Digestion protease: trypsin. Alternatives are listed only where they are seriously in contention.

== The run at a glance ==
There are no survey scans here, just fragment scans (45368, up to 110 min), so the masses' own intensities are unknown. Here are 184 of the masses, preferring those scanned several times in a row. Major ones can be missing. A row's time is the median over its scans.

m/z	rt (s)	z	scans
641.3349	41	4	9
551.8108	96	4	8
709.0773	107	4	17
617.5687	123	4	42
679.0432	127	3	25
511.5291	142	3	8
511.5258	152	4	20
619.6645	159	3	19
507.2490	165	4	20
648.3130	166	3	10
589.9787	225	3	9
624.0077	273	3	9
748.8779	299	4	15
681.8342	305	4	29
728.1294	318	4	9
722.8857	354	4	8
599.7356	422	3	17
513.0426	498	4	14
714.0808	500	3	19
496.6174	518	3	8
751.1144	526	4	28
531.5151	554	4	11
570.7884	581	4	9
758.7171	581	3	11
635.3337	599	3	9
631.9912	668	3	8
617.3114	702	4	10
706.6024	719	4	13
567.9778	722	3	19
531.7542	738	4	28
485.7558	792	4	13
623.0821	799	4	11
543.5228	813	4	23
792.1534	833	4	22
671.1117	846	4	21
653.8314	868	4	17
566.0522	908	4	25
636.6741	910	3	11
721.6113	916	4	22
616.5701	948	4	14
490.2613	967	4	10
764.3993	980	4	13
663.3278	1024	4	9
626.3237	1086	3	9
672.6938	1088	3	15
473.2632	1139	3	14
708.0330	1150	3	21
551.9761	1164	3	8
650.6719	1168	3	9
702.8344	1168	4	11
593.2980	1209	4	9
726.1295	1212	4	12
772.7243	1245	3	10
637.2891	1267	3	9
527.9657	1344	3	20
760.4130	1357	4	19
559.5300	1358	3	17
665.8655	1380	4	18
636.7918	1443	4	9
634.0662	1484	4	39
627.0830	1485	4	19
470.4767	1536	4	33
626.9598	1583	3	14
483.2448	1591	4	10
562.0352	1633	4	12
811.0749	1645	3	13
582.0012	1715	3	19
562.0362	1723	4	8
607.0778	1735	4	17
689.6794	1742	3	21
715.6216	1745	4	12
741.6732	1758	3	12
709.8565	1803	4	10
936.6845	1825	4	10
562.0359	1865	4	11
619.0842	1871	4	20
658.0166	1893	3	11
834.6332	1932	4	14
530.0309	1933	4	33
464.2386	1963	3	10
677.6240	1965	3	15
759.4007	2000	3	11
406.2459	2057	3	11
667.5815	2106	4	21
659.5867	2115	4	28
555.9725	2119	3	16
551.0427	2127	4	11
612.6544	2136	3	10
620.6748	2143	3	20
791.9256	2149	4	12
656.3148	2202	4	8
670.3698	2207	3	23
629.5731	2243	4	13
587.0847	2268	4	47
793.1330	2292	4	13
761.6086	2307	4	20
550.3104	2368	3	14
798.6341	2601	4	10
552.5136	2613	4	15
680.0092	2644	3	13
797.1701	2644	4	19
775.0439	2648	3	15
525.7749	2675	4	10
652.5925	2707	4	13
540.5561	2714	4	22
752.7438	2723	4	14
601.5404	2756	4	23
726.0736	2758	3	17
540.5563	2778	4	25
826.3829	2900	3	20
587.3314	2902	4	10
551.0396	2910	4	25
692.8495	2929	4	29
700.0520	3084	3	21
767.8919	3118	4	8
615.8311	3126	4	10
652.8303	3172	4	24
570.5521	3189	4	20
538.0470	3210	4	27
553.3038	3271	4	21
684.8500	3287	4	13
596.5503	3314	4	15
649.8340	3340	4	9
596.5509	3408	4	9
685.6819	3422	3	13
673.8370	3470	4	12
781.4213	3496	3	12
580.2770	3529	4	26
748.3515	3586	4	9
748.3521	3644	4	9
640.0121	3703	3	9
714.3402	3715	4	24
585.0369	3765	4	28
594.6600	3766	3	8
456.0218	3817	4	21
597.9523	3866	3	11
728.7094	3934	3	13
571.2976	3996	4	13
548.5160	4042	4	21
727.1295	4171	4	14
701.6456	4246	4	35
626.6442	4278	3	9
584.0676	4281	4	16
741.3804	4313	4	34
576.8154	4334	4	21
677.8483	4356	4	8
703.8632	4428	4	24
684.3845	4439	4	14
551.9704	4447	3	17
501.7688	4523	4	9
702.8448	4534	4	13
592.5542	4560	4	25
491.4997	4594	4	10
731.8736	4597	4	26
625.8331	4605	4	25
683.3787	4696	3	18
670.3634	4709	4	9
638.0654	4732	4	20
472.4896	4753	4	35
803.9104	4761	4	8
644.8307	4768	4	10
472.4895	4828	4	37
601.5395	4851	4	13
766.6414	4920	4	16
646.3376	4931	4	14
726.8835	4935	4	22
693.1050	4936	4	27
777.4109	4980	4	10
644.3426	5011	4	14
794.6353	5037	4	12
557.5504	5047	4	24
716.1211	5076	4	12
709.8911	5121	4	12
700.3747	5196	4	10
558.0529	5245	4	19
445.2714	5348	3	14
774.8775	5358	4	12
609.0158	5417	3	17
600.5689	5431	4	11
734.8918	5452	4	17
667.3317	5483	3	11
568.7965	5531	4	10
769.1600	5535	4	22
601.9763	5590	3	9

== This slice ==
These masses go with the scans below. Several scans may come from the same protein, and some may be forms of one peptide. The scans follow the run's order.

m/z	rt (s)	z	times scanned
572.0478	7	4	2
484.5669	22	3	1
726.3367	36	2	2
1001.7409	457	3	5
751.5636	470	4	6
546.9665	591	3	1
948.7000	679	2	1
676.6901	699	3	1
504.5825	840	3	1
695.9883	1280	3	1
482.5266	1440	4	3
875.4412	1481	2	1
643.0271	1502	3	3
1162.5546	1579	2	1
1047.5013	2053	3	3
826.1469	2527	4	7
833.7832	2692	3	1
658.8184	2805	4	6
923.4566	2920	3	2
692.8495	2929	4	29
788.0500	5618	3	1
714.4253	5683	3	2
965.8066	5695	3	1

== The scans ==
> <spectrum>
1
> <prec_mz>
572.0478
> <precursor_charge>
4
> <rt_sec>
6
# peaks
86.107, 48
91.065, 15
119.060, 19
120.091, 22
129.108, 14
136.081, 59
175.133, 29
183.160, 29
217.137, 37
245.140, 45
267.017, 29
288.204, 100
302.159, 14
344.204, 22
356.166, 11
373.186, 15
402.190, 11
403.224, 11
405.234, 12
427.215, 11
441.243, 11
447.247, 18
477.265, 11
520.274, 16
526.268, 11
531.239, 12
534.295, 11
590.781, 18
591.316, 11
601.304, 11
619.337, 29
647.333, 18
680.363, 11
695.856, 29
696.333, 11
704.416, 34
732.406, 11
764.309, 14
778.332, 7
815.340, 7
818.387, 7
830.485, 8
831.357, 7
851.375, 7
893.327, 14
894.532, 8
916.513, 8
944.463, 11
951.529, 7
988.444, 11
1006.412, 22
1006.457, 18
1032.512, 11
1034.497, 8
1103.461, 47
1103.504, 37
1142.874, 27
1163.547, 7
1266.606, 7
Marked peaks:
- 288.204: y2
- 403.224: y3
- 526.268: y8²⁺
- 590.781: y9²⁺
- 647.333: y10²⁺
- 695.856: y11²⁺
- 245.140: b2
- 344.204: b3
- 619.337: b6
- 732.406: b7
- 818.387: y6-NH3
- 1034.497: y8-NH3
- 1163.547: y9-NH3
- 601.304: b6-H2O
- 217.137: a2
- 704.416: a7
- 373.186: internal-TDR
- 441.243: internal-PIET
Likeliest peptide: PFVFAGLYPIETDRFEDLR
Confidence: firm

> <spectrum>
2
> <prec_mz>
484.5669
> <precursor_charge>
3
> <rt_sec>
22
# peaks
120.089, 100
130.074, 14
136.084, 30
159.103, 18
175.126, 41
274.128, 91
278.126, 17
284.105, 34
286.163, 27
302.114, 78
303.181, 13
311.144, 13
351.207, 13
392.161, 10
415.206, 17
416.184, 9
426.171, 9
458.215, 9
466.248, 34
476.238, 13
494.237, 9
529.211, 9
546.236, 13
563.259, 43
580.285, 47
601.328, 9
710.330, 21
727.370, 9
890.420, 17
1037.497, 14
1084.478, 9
Marked peaks:
- 175.126: y1
- 303.181: y2
- 466.248: y3
- 580.285: y4
- 727.370: y5
- 890.420: y6
- 1037.497: y7
- 302.114: b2
- 415.206: b3
- 286.163: y2-NH3
- 563.259: y4-NH3
- 710.330: y5-NH3
- 284.105: b2-H2O
- 274.128: a2
- 311.144: internal-FY
- 458.215: internal-FYF
Likeliest peptide: DWLFYFNYQR
Confidence: firm

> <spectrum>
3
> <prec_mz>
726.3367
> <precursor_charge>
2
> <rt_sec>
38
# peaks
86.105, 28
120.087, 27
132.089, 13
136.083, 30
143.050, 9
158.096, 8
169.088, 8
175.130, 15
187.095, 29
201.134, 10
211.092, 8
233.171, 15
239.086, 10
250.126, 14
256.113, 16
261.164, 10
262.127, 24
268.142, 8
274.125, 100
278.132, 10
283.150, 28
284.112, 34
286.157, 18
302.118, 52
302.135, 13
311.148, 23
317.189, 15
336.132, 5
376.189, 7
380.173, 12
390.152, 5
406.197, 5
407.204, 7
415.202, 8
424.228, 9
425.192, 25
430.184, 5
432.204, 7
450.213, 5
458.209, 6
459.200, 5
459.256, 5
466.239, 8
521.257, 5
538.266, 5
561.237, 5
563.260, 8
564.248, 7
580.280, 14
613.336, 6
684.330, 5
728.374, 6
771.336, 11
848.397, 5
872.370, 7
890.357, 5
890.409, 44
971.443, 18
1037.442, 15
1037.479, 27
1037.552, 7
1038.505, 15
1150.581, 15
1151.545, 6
The same neutral mass as scan 2, in a different charge state and at about the same time. The peaks in common include that scan's b2, b3, y3, y4, y6 and y7.
Marked peaks:
- 466.239: y3
- 580.280: y4
- 890.409: y6
- 1037.479: y7
- 1150.581: y8
- 302.118: b2
- 415.202: b3
- 872.370: b6
- 158.096: y1-NH3
- 286.157: y2-NH3
- 563.260: y4-NH3
- 284.112: b2-H2O
- 274.125: a2
- 424.228: internal-LFY
- 458.209: internal-FYF
Likeliest peptide: DWLFYFNYQR
Confidence: firm

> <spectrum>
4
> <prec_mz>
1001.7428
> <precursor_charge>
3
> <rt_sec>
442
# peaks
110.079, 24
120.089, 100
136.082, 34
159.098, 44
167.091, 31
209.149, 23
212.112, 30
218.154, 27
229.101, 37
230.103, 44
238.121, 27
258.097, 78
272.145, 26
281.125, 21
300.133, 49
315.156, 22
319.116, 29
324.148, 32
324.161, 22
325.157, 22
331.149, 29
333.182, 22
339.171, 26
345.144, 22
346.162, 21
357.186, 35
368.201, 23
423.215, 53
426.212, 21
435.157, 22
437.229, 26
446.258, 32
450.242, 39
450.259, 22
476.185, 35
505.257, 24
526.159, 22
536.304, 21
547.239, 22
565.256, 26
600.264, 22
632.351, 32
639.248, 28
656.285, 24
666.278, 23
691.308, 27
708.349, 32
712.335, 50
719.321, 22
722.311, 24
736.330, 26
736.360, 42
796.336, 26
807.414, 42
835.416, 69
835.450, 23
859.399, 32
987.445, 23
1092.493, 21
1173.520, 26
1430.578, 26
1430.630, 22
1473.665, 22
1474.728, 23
Marked peaks:
- 450.242: y3
- 565.256: y4
- 712.335: y5
- 859.399: y6
- 987.445: y7
- 1173.520: y8
- 1430.630: y10
- 656.285: b6
- 547.239: y4-H2O
- 526.159: b5-NH3
- 639.248: b6-NH3
Likeliest peptide: NPNC[Carbamidomethyl]GLYSYSDTNSPC[Carbamidomethyl]WQFFDQFR
Confidence: good

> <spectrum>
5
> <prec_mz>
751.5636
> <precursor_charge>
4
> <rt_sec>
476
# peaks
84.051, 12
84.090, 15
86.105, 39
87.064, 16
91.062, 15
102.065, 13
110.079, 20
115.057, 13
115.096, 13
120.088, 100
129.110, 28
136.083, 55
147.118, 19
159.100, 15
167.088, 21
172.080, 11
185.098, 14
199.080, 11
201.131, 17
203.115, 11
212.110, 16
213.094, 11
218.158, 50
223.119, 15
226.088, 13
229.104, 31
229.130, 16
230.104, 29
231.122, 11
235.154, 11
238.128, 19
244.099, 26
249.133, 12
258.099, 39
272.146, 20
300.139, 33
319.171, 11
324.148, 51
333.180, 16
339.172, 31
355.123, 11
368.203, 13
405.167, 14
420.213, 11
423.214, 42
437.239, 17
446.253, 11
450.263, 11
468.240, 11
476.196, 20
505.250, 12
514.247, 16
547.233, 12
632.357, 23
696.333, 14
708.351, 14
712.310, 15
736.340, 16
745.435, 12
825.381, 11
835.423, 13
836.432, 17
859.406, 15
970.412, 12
Marked peaks:
- 450.263: y3
- 859.406: y6
- 212.110: b2
- 970.412: y7-NH3
- 129.110: immonium R
Likeliest peptide: NPNC[Carbamidomethyl]GLYSYSDTNSPC[Carbamidomethyl]WQFFDQFR
Confidence: tentative
Probable co-eluting peptide: GGNAIWHVPC[Carbamidomethyl]FAAFPSATENELSVLDAK, 4+, precursor 751.11. Ions: y3 333.180, y6 632.357, y7 745.435, b8 835.423

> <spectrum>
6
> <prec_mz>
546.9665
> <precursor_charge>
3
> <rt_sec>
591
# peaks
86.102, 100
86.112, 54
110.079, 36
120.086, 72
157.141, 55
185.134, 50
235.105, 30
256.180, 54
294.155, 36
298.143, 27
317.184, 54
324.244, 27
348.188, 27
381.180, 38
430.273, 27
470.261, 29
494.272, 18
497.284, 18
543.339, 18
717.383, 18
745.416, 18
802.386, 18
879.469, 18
Marked peaks:
- 294.155: y2
- 381.180: y3
- 494.272: y4
- 185.134: b2
- 717.383: b8
- 317.184: y3-CH4SO
- 430.273: y4-CH4SO
- 745.416: y7-CH4SO
- 157.141: a2
- 120.086: immonium F
Likeliest peptide: ALALFSGGLDSLLSM[Oxidation]K
Confidence: good

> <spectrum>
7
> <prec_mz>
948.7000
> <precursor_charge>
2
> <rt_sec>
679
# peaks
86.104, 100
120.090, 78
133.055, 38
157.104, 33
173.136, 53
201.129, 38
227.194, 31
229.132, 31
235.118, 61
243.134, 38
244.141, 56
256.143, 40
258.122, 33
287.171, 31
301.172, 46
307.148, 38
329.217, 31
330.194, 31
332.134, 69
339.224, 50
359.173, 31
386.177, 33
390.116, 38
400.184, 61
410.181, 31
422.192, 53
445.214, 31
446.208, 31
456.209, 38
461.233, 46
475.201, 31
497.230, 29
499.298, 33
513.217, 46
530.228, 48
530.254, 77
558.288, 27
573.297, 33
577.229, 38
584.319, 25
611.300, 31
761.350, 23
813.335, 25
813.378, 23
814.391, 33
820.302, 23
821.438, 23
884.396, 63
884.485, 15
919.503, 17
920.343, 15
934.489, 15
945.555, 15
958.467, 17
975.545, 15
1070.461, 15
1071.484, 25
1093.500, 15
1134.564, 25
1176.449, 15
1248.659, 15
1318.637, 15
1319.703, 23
Marked peaks: no assignments
Likeliest peptide: no peptide assigned

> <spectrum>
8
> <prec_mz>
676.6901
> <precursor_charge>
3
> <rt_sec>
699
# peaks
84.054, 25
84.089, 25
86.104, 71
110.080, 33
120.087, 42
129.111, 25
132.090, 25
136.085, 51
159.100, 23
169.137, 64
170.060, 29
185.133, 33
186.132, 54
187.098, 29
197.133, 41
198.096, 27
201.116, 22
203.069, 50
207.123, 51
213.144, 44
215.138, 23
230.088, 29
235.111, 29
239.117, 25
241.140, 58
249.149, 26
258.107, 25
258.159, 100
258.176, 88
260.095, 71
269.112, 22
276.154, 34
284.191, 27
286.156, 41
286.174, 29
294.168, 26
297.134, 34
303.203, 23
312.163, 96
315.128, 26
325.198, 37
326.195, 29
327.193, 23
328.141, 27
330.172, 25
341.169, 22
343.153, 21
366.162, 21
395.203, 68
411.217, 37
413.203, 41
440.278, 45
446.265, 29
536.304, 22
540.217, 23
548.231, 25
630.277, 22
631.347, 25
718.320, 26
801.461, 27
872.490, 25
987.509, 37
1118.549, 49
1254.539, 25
Marked peaks:
- 303.203: y3
- 440.278: y4
- 801.461: y7
- 872.490: y8
- 987.509: y9
- 1118.549: y10
- 286.156: b2
- 286.174: y3-NH3
- 536.304: y5-NH3
- 258.159: a2
Likeliest peptide: WVVPVDTIMDATFIHGVK
Confidence: good

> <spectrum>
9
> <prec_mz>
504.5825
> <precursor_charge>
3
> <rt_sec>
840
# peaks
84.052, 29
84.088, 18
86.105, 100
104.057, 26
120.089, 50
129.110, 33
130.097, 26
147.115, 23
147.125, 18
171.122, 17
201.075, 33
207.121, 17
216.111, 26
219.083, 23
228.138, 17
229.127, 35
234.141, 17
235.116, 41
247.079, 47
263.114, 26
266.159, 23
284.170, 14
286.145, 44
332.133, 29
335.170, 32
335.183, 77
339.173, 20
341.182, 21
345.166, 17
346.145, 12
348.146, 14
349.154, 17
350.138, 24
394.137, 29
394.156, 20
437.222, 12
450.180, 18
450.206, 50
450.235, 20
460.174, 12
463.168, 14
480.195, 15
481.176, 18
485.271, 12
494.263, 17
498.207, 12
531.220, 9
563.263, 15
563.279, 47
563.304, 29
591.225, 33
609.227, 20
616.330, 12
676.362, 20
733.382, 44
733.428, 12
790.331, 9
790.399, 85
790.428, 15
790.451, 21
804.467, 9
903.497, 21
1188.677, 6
Marked peaks:
- 147.115: y1
- 335.170: y3
- 450.206: y4
- 563.279: y5
- 676.362: y6
- 733.382: y7
- 790.399: y8
- 903.497: y9
- 247.079: b2
- 394.137: b3
- 481.176: b4
- 609.227: b5
- 463.168: b4-H2O
- 591.225: b5-H2O
- 219.083: a2
Likeliest peptide: MDFSQLGGLLDGMK
Confidence: firm

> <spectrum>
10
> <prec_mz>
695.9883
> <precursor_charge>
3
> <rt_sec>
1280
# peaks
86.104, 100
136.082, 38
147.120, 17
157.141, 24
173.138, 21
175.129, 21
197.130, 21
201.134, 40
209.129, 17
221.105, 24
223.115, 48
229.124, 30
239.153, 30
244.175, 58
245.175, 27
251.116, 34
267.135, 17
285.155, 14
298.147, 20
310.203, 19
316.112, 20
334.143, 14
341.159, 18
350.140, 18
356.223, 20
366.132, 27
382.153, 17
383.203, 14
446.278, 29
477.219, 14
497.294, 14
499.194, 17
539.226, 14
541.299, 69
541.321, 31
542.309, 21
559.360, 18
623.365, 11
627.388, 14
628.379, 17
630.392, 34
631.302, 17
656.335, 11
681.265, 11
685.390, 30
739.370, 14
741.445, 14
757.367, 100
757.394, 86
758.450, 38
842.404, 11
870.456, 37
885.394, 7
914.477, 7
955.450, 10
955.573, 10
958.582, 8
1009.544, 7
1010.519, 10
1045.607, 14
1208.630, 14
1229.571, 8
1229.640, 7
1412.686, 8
Marked peaks:
- 446.278: y4
- 559.360: y5
- 630.392: y6
- 758.450: y7
- 958.582: y9
- 1045.607: y10
- 1208.630: y11
- 366.132: b3
- 542.309: y5-NH3
- 741.445: y7-NH3
- 223.115: a2
Likeliest peptide: SYDMSYMYSSLQAISAIR
Confidence: good

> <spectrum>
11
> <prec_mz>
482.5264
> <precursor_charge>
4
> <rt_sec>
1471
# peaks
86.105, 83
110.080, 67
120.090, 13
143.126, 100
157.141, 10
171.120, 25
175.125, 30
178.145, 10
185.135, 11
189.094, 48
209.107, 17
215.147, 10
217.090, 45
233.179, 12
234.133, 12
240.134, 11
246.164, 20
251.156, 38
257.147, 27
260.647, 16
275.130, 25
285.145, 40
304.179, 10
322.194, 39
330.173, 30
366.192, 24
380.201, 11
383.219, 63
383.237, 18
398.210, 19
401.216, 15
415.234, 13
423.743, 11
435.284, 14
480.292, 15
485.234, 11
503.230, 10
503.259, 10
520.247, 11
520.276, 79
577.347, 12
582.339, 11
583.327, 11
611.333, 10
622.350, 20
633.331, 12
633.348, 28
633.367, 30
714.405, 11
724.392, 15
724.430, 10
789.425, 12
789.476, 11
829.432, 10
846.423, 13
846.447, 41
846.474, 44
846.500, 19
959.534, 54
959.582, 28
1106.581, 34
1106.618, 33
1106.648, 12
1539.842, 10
Marked peaks:
- 175.125: y1
- 246.164: y2
- 383.219: y3
- 520.276: y4
- 260.647: y4²⁺
- 633.367: y5
- 789.425: y7
- 846.474: y8
- 423.743: y8²⁺
- 959.534: y9
- 480.292: y9²⁺
- 1106.618: y10
- 622.350: y11²⁺
- 415.234: y11³⁺
- 714.405: y13²⁺
- 171.120: b2
- 366.192: y3-NH3
- 503.259: y4-NH3
- 829.432: y8-NH3
- 240.134: b3-H2O
- 322.194: internal-ALH
- 330.173: internal-LSE
Likeliest peptide: GLSELALHFLGGVLHHAR
Confidence: firm

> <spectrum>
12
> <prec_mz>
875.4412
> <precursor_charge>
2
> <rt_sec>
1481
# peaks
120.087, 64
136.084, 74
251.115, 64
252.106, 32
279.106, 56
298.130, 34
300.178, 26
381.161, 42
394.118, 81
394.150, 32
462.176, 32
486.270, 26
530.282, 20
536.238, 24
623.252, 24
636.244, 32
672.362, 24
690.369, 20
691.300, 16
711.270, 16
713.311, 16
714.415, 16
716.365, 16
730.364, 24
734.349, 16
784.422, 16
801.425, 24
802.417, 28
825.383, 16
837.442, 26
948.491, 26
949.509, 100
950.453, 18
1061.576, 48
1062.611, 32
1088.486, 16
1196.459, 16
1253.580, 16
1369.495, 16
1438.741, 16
Marked peaks: no assignments
Likeliest peptide: unidentified

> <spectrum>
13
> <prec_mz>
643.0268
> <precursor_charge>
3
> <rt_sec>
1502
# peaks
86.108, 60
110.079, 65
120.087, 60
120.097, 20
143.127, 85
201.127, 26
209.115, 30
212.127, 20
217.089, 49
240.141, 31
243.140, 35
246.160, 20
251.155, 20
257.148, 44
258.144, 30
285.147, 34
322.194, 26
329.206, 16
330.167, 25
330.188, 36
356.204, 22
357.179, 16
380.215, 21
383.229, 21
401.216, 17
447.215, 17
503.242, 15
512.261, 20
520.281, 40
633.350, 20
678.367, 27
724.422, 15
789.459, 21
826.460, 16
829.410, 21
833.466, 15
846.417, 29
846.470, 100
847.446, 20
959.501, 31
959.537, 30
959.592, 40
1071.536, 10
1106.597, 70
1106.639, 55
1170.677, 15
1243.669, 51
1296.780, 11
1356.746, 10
The same neutral mass as scan 11, at another charge. Shared peaks include scan 11's y2, y4, y8, y9 and y10.
Marked peaks:
- 246.160: y2
- 383.229: y3
- 520.281: y4
- 633.350: y5
- 789.459: y7
- 846.470: y8
- 959.537: y9
- 1106.639: y10
- 1243.669: y11
- 1356.746: y12
- 258.144: b3
- 503.242: y4-NH3
- 829.410: y8-NH3
- 826.460: y15-H2O²⁺
- 240.141: b3-H2O
- 330.167: internal-LSE
Likeliest peptide: GLSELALHFLGGVLHHAR
Confidence: firm

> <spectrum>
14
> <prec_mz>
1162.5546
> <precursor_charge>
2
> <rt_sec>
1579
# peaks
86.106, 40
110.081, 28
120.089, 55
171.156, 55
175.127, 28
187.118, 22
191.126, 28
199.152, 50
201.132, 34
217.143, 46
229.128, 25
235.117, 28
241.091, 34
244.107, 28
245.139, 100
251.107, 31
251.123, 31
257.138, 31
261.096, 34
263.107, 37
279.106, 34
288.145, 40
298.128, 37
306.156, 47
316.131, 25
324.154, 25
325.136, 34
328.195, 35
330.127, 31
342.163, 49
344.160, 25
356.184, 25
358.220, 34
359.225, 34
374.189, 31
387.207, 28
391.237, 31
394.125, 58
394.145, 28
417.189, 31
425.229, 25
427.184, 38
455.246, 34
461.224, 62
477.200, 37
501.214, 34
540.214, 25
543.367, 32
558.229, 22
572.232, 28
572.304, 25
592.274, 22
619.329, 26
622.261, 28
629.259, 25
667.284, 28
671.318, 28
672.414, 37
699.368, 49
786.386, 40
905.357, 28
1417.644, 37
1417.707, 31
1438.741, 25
Marked peaks:
- 391.237: y3
- 619.329: y5
- 1417.707: y14
- 306.156: b3
- 288.145: b3-H2O
- 387.207: b4-H2O
Likeliest peptide: AFSVEEMIPSMGQGALGVEMLK
Confidence: tentative
Alternative assignments: AYAFSSFGMSKSFNVSVSHNR via the M+1 peak (speculative)
Another sequence also explains some of the peaks.

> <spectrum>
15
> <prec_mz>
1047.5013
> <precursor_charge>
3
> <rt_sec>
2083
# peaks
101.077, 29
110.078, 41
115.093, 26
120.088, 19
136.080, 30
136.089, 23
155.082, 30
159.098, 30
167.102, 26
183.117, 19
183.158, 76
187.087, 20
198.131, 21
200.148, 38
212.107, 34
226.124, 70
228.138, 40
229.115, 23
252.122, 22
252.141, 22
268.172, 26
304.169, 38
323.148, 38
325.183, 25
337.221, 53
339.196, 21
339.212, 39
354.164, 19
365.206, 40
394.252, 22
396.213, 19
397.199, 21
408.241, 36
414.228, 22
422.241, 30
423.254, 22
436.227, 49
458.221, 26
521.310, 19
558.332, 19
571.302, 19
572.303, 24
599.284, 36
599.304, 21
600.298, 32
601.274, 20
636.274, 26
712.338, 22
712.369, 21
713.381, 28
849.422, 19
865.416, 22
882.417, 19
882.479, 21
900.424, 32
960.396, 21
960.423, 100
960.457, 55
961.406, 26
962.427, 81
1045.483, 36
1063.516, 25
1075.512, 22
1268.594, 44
Marked peaks: no assignments
Likeliest peptide: MVRLNSKTALANDDDLMAGIFDEFNGLK[Acetyl]
Confidence: tentative

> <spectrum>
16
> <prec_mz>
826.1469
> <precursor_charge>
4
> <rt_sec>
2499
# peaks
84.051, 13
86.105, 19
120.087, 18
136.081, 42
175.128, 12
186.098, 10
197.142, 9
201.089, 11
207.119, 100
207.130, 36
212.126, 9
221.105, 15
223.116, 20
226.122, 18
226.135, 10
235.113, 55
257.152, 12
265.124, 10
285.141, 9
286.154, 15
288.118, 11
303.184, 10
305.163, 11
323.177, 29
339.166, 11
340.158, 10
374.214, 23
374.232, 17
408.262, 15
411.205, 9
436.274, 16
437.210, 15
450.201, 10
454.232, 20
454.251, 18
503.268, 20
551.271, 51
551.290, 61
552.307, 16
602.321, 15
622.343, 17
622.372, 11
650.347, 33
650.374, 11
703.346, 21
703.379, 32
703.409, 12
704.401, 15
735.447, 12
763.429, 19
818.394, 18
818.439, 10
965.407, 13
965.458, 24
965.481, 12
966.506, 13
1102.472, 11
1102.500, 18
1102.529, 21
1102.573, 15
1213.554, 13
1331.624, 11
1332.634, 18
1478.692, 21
Marked peaks:
- 303.184: y3
- 374.214: y4
- 503.268: y5
- 602.321: y6
- 703.379: y7
- 818.394: y8
- 965.458: y9
- 1102.529: y10
- 1331.624: y12
- 1478.692: y13
- 235.113: b2
- 286.154: y3-NH3
- 1213.554: y11-NH3
- 965.481: b9-H2O
- 966.506: b9-NH3
- 207.119: a2
- 323.177: internal-PPQ
- 454.232: internal-PQLD
- 551.290: internal-PPQLD
- 650.347: internal-PPQLDV
Likeliest peptide: SFVPPQLDVLSYGGAEYFTQHFDTVEAGAR
Confidence: good

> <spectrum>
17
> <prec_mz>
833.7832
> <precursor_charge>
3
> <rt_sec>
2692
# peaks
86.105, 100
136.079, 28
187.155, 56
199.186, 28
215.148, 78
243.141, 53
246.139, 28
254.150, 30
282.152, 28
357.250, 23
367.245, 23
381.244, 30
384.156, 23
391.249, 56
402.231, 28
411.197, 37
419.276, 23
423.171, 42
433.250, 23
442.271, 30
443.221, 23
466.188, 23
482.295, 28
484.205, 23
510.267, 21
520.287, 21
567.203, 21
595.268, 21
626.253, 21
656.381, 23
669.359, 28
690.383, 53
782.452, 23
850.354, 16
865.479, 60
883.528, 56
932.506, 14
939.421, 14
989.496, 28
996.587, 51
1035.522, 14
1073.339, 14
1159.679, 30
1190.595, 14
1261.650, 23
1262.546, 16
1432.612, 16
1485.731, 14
Marked peaks:
- 391.249: y3
- 520.287: y4
- 690.383: y6
- 932.506: y8
- 989.496: y9
- 1190.595: y11
- 1261.650: y12
- 402.231: b3
- 669.359: b6
- 782.452: b7
- 883.528: b8
- 442.271: b8²⁺
- 996.587: b9
- 1485.731: y14-H2O
- 865.479: b8-H2O
- 433.250: b8-H2O²⁺
- 381.244: internal-PLGI
- 482.295: internal-PLGIT
Likeliest peptide: C[Carbamidomethyl]LKPLGITLLEASNGLEGLEMLK
Confidence: firm

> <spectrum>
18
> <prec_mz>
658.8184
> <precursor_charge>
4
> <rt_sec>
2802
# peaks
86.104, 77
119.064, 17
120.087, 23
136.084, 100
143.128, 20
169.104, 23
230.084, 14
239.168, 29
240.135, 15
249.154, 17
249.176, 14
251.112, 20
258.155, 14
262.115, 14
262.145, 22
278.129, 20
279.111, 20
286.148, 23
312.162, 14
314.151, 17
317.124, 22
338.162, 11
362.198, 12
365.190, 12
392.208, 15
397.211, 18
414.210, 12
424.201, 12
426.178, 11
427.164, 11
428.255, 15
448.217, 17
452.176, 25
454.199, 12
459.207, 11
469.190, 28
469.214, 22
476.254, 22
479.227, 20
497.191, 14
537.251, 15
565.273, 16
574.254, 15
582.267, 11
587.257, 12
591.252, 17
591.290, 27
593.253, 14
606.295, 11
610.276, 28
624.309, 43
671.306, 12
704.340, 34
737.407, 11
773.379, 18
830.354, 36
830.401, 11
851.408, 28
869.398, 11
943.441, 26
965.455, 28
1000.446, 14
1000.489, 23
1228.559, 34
Marked peaks:
- 362.198: y3
- 476.254: y4
- 591.290: y5
- 704.340: y6
- 851.408: y7
- 965.455: y8
- 497.191: b4
- 610.276: b5
- 830.354: b7
- 943.441: b8
- 1000.446: b9
- 1228.559: b11
- 258.155: y2-NH3
- 459.207: y4-NH3
- 574.254: y5-NH3
- 593.253: b5-NH3
- 606.295: b11-NH3²⁺
- 469.190: a4
- 582.267: a5
- 365.190: internal-NHL
- 414.210: internal-HLY
- 479.227: internal-NNHL
Likeliest peptide: MNNHLYGLGIDYLYNFIDNSQK
Confidence: firm

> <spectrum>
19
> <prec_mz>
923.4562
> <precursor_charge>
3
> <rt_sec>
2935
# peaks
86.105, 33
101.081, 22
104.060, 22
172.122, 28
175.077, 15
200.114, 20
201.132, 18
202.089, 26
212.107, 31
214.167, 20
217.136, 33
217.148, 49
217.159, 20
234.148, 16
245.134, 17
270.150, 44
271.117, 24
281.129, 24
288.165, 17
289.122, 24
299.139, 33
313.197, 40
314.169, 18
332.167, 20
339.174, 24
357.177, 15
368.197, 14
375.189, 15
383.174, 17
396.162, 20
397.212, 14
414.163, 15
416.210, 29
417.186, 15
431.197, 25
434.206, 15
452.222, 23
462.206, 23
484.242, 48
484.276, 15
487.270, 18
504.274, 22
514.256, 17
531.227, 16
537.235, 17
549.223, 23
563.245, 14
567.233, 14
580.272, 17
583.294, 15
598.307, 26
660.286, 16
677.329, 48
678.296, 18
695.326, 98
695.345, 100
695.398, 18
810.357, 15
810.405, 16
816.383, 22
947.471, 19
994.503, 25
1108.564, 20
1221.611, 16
Marked peaks:
- 234.148: y2
- 397.212: y3
- 484.242: y4
- 598.307: y5
- 695.345: y6
- 810.357: y7
- 994.503: y9
- 1108.564: y10
- 1221.611: y11
- 245.134: b2
- 332.167: b3
- 947.471: b9
- 580.272: y5-H2O
- 677.329: y6-H2O
- 678.296: y6-NH3
- 339.174: y6-H2O²⁺
- 514.256: b5-H2O
- 816.383: b8-H2O
- 217.136: a2
- 281.129: internal-PNS-H2O
- 299.139: internal-PNS
- 375.189: internal-SSLS
- 414.163: internal-DPNS
- 462.206: internal-PNSY
Likeliest peptide: MLSSLSSQIAQISNSLNALDPNSYSK
Confidence: good

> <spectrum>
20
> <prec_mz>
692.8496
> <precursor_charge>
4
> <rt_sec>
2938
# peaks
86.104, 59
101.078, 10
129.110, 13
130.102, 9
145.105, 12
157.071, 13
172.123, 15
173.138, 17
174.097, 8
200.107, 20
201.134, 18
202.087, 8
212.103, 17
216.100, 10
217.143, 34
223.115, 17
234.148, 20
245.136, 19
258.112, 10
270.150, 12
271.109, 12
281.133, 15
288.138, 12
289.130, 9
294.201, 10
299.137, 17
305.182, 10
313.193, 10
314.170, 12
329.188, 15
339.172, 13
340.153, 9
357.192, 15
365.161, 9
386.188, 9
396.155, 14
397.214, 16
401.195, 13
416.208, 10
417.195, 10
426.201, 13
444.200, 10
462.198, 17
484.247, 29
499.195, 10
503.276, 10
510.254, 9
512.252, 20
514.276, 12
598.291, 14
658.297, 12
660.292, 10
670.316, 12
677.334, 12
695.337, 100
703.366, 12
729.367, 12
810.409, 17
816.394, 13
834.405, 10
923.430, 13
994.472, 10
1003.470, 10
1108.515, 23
Same neutral mass as scan 19, in a different charge state and at about the same time. Recurring here: that scan's b2, y2, y3, y4 and y6.
Marked peaks:
- 234.148: y2
- 397.214: y3
- 484.247: y4
- 598.291: y5
- 695.337: y6
- 923.430: y8
- 994.472: y9
- 1108.515: y10
- 245.136: b2
- 834.405: b8
- 677.334: y6-H2O
- 339.172: y6-H2O²⁺
- 703.366: y13-NH3²⁺
- 401.195: b4-H2O
- 514.276: b5-H2O
- 816.394: b8-H2O
- 217.143: a2
- 299.137: internal-PNS
- 313.193: internal-QIA
- 329.188: internal-SQI
- 462.198: internal-PNSY
Likeliest peptide: MLSSLSSQIAQISNSLNALDPNSYSK
Confidence: good

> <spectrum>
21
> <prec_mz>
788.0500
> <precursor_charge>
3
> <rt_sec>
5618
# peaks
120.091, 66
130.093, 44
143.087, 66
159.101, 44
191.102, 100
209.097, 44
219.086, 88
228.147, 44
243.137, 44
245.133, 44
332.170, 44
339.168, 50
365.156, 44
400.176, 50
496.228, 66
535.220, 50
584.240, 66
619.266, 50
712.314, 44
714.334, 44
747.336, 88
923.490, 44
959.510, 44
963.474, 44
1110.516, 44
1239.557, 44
Marked peaks:
- 496.228: y4
- 747.336: y6
- 959.510: y8
- 219.086: b2
- 332.170: b3
- 130.093: y1-NH3
- 365.156: y6-H2O²⁺
Likeliest peptide: SMIMLNLGDLWELVNHSDFK
Confidence: good

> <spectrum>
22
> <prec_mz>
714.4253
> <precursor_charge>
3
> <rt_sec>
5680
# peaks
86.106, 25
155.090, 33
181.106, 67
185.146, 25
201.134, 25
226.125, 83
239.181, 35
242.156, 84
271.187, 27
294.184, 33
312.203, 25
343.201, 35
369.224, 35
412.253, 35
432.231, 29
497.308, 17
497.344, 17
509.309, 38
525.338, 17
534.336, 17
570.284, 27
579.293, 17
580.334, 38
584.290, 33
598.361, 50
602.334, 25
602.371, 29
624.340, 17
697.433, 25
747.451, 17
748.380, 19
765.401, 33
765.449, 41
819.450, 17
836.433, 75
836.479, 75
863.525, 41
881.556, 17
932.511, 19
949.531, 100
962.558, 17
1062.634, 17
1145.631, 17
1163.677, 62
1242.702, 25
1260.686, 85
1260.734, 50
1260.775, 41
Marked peaks:
- 602.371: y5
- 765.449: y6
- 836.479: y7
- 949.531: y8
- 1062.634: y9
- 1163.677: y10
- 1260.734: y11
- 598.361: b7
- 697.433: b8
- 881.556: b10
- 271.187: y2-NH3
- 747.451: y6-H2O
- 748.380: y6-NH3
- 819.450: y7-NH3
- 932.511: y8-NH3
- 1145.631: y10-H2O
- 1242.702: y11-H2O
- 226.125: b3-H2O
- 509.309: b6-H2O
- 580.334: b7-H2O
- 863.525: b10-H2O
- 242.156: internal-ALG
- 343.201: internal-TALG
Likeliest peptide: ATALGLAVAIPTLIAYNSLLR
Confidence: good

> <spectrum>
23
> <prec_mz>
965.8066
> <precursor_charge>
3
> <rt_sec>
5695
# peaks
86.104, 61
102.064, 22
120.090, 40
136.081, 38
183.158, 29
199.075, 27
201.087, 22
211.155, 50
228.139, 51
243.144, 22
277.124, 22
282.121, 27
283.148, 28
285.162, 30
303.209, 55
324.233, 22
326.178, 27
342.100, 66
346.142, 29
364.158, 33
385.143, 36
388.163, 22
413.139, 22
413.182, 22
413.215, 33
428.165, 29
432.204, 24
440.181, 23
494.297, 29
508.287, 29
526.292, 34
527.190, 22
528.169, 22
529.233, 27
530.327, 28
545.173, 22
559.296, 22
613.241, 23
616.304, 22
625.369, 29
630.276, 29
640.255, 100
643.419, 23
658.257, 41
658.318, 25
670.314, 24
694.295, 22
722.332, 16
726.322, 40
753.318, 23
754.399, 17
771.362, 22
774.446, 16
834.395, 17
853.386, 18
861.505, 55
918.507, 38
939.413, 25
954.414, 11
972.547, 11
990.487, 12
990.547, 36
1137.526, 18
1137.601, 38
Marked peaks:
- 303.209: y3
- 530.327: y5
- 643.419: y6
- 774.446: y7
- 861.505: y8
- 990.547: y9
- 1137.601: y10
- 545.173: b5
- 658.257: b6
- 771.362: b7
- 972.547: y9-H2O
- 342.100: b3-H2O
- 413.139: b4-H2O
- 527.190: b5-H2O
- 528.169: b5-NH3
- 640.255: b6-H2O
- 753.318: b7-H2O
- 853.386: b8-NH3
- 939.413: b9-H2O
- 630.276: a6
- 285.162: internal-NLG
- 324.233: internal-PLL
- 326.178: internal-DPL
- 346.142: internal-AEY-H2O
- 364.158: internal-AEY
- 440.181: internal-EYF
Likeliest peptide: EDDANLLVSDPLLAEYFESMLNLGVK
Confidence: good

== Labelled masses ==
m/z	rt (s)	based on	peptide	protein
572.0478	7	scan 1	PFVFAGLYPIETDRFEDLR	lepA
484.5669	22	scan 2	DWLFYFNYQR	a variant or close relative of TonB-dependent receptor family protein (A0A7K1P0Z6)
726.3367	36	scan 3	DWLFYFNYQR	a variant or close relative of TonB-dependent receptor family protein (A0A7K1P0Z6)
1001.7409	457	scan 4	NPNC[Carbamidomethyl]GLYSYSDTNSPC[Carbamidomethyl]WQFFDQFR	TonB-dependent receptor family protein (A0A7K1P0Z6)
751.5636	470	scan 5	NPNC[Carbamidomethyl]GLYSYSDTNSPC[Carbamidomethyl]WQFFDQFR (uncertain)	TonB-dependent receptor family protein (A0A7K1P0Z6), if the peptide is right
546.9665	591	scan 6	ALALFSGGLDSLLSM[Oxidation]K	MnmA/TRMU family protein (A0AAE7P5P1)
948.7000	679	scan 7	no label	-
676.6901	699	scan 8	WVVPVDTIMDATFIHGVK	Lipooligosaccharide 5G8 epitope biosynthesis-associated protein (Lex2B) (A0A1Q9J9I2)
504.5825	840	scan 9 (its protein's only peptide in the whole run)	MDFSQLGGLLDGMK	HP_0035 (rests on one peptide)
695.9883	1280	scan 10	SYDMSYMYSSLQAISAIR	ABC transporter permease (A0AAE7TSF0)
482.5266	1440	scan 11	GLSELALHFLGGVLHHAR	a variant or close relative of glnA
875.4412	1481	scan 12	no label	-
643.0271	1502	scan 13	GLSELALHFLGGVLHHAR	a variant or close relative of glnA
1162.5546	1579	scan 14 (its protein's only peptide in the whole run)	AFSVEEMIPSMGQGALGVEMLK (uncertain)	hemC, if the peptide is right (rests on one peptide)
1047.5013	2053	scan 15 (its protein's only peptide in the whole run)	MVRLNSKTALANDDDLMAGIFDEFNGLK[Acetyl] (uncertain)	Uncharacterized protein (A0A2A6XEW3), if the peptide is right (rests on one peptide)
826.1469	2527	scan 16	SFVPPQLDVLSYGGAEYFTQHFDTVEAGAR	TonB-dependent receptor family protein (A0A7K1NZE2)
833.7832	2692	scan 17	C[Carbamidomethyl]LKPLGITLLEASNGLEGLEMLK	histidine kinase (A0A1A9H9R9)
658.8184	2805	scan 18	MNNHLYGLGIDYLYNFIDNSQK	Outer membrane beta-barrel protein (A0AB73QNK3)
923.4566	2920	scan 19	MLSSLSSQIAQISNSLNALDPNSYSK	Outer membrane beta-barrel protein (A0AB73QNK3)
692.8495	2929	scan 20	MLSSLSSQIAQISNSLNALDPNSYSK	Outer membrane beta-barrel protein (A0AB73QNK3)
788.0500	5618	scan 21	SMIMLNLGDLWELVNHSDFK	a variant or close relative of ppk
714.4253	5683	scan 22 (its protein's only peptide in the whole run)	ATALGLAVAIPTLIAYNSLLR	exbB (rests on one peptide)
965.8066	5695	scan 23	EDDANLLVSDPLLAEYFESMLNLGVK	a variant or close relative of gatB

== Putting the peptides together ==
- Scans 2, 3 and 4: 2 peptides of TonB-dependent receptor family protein (F7218_04630, A0A7K1P0Z6) or of its close relatives. Scan 5 may belong here too.
- Scans 18, 19 and 20: 2 peptides of Outer membrane beta-barrel protein (BB451_08060, A0AB73QNK3). These scans cover residues 164-189 and 241-262 of its 369 residues.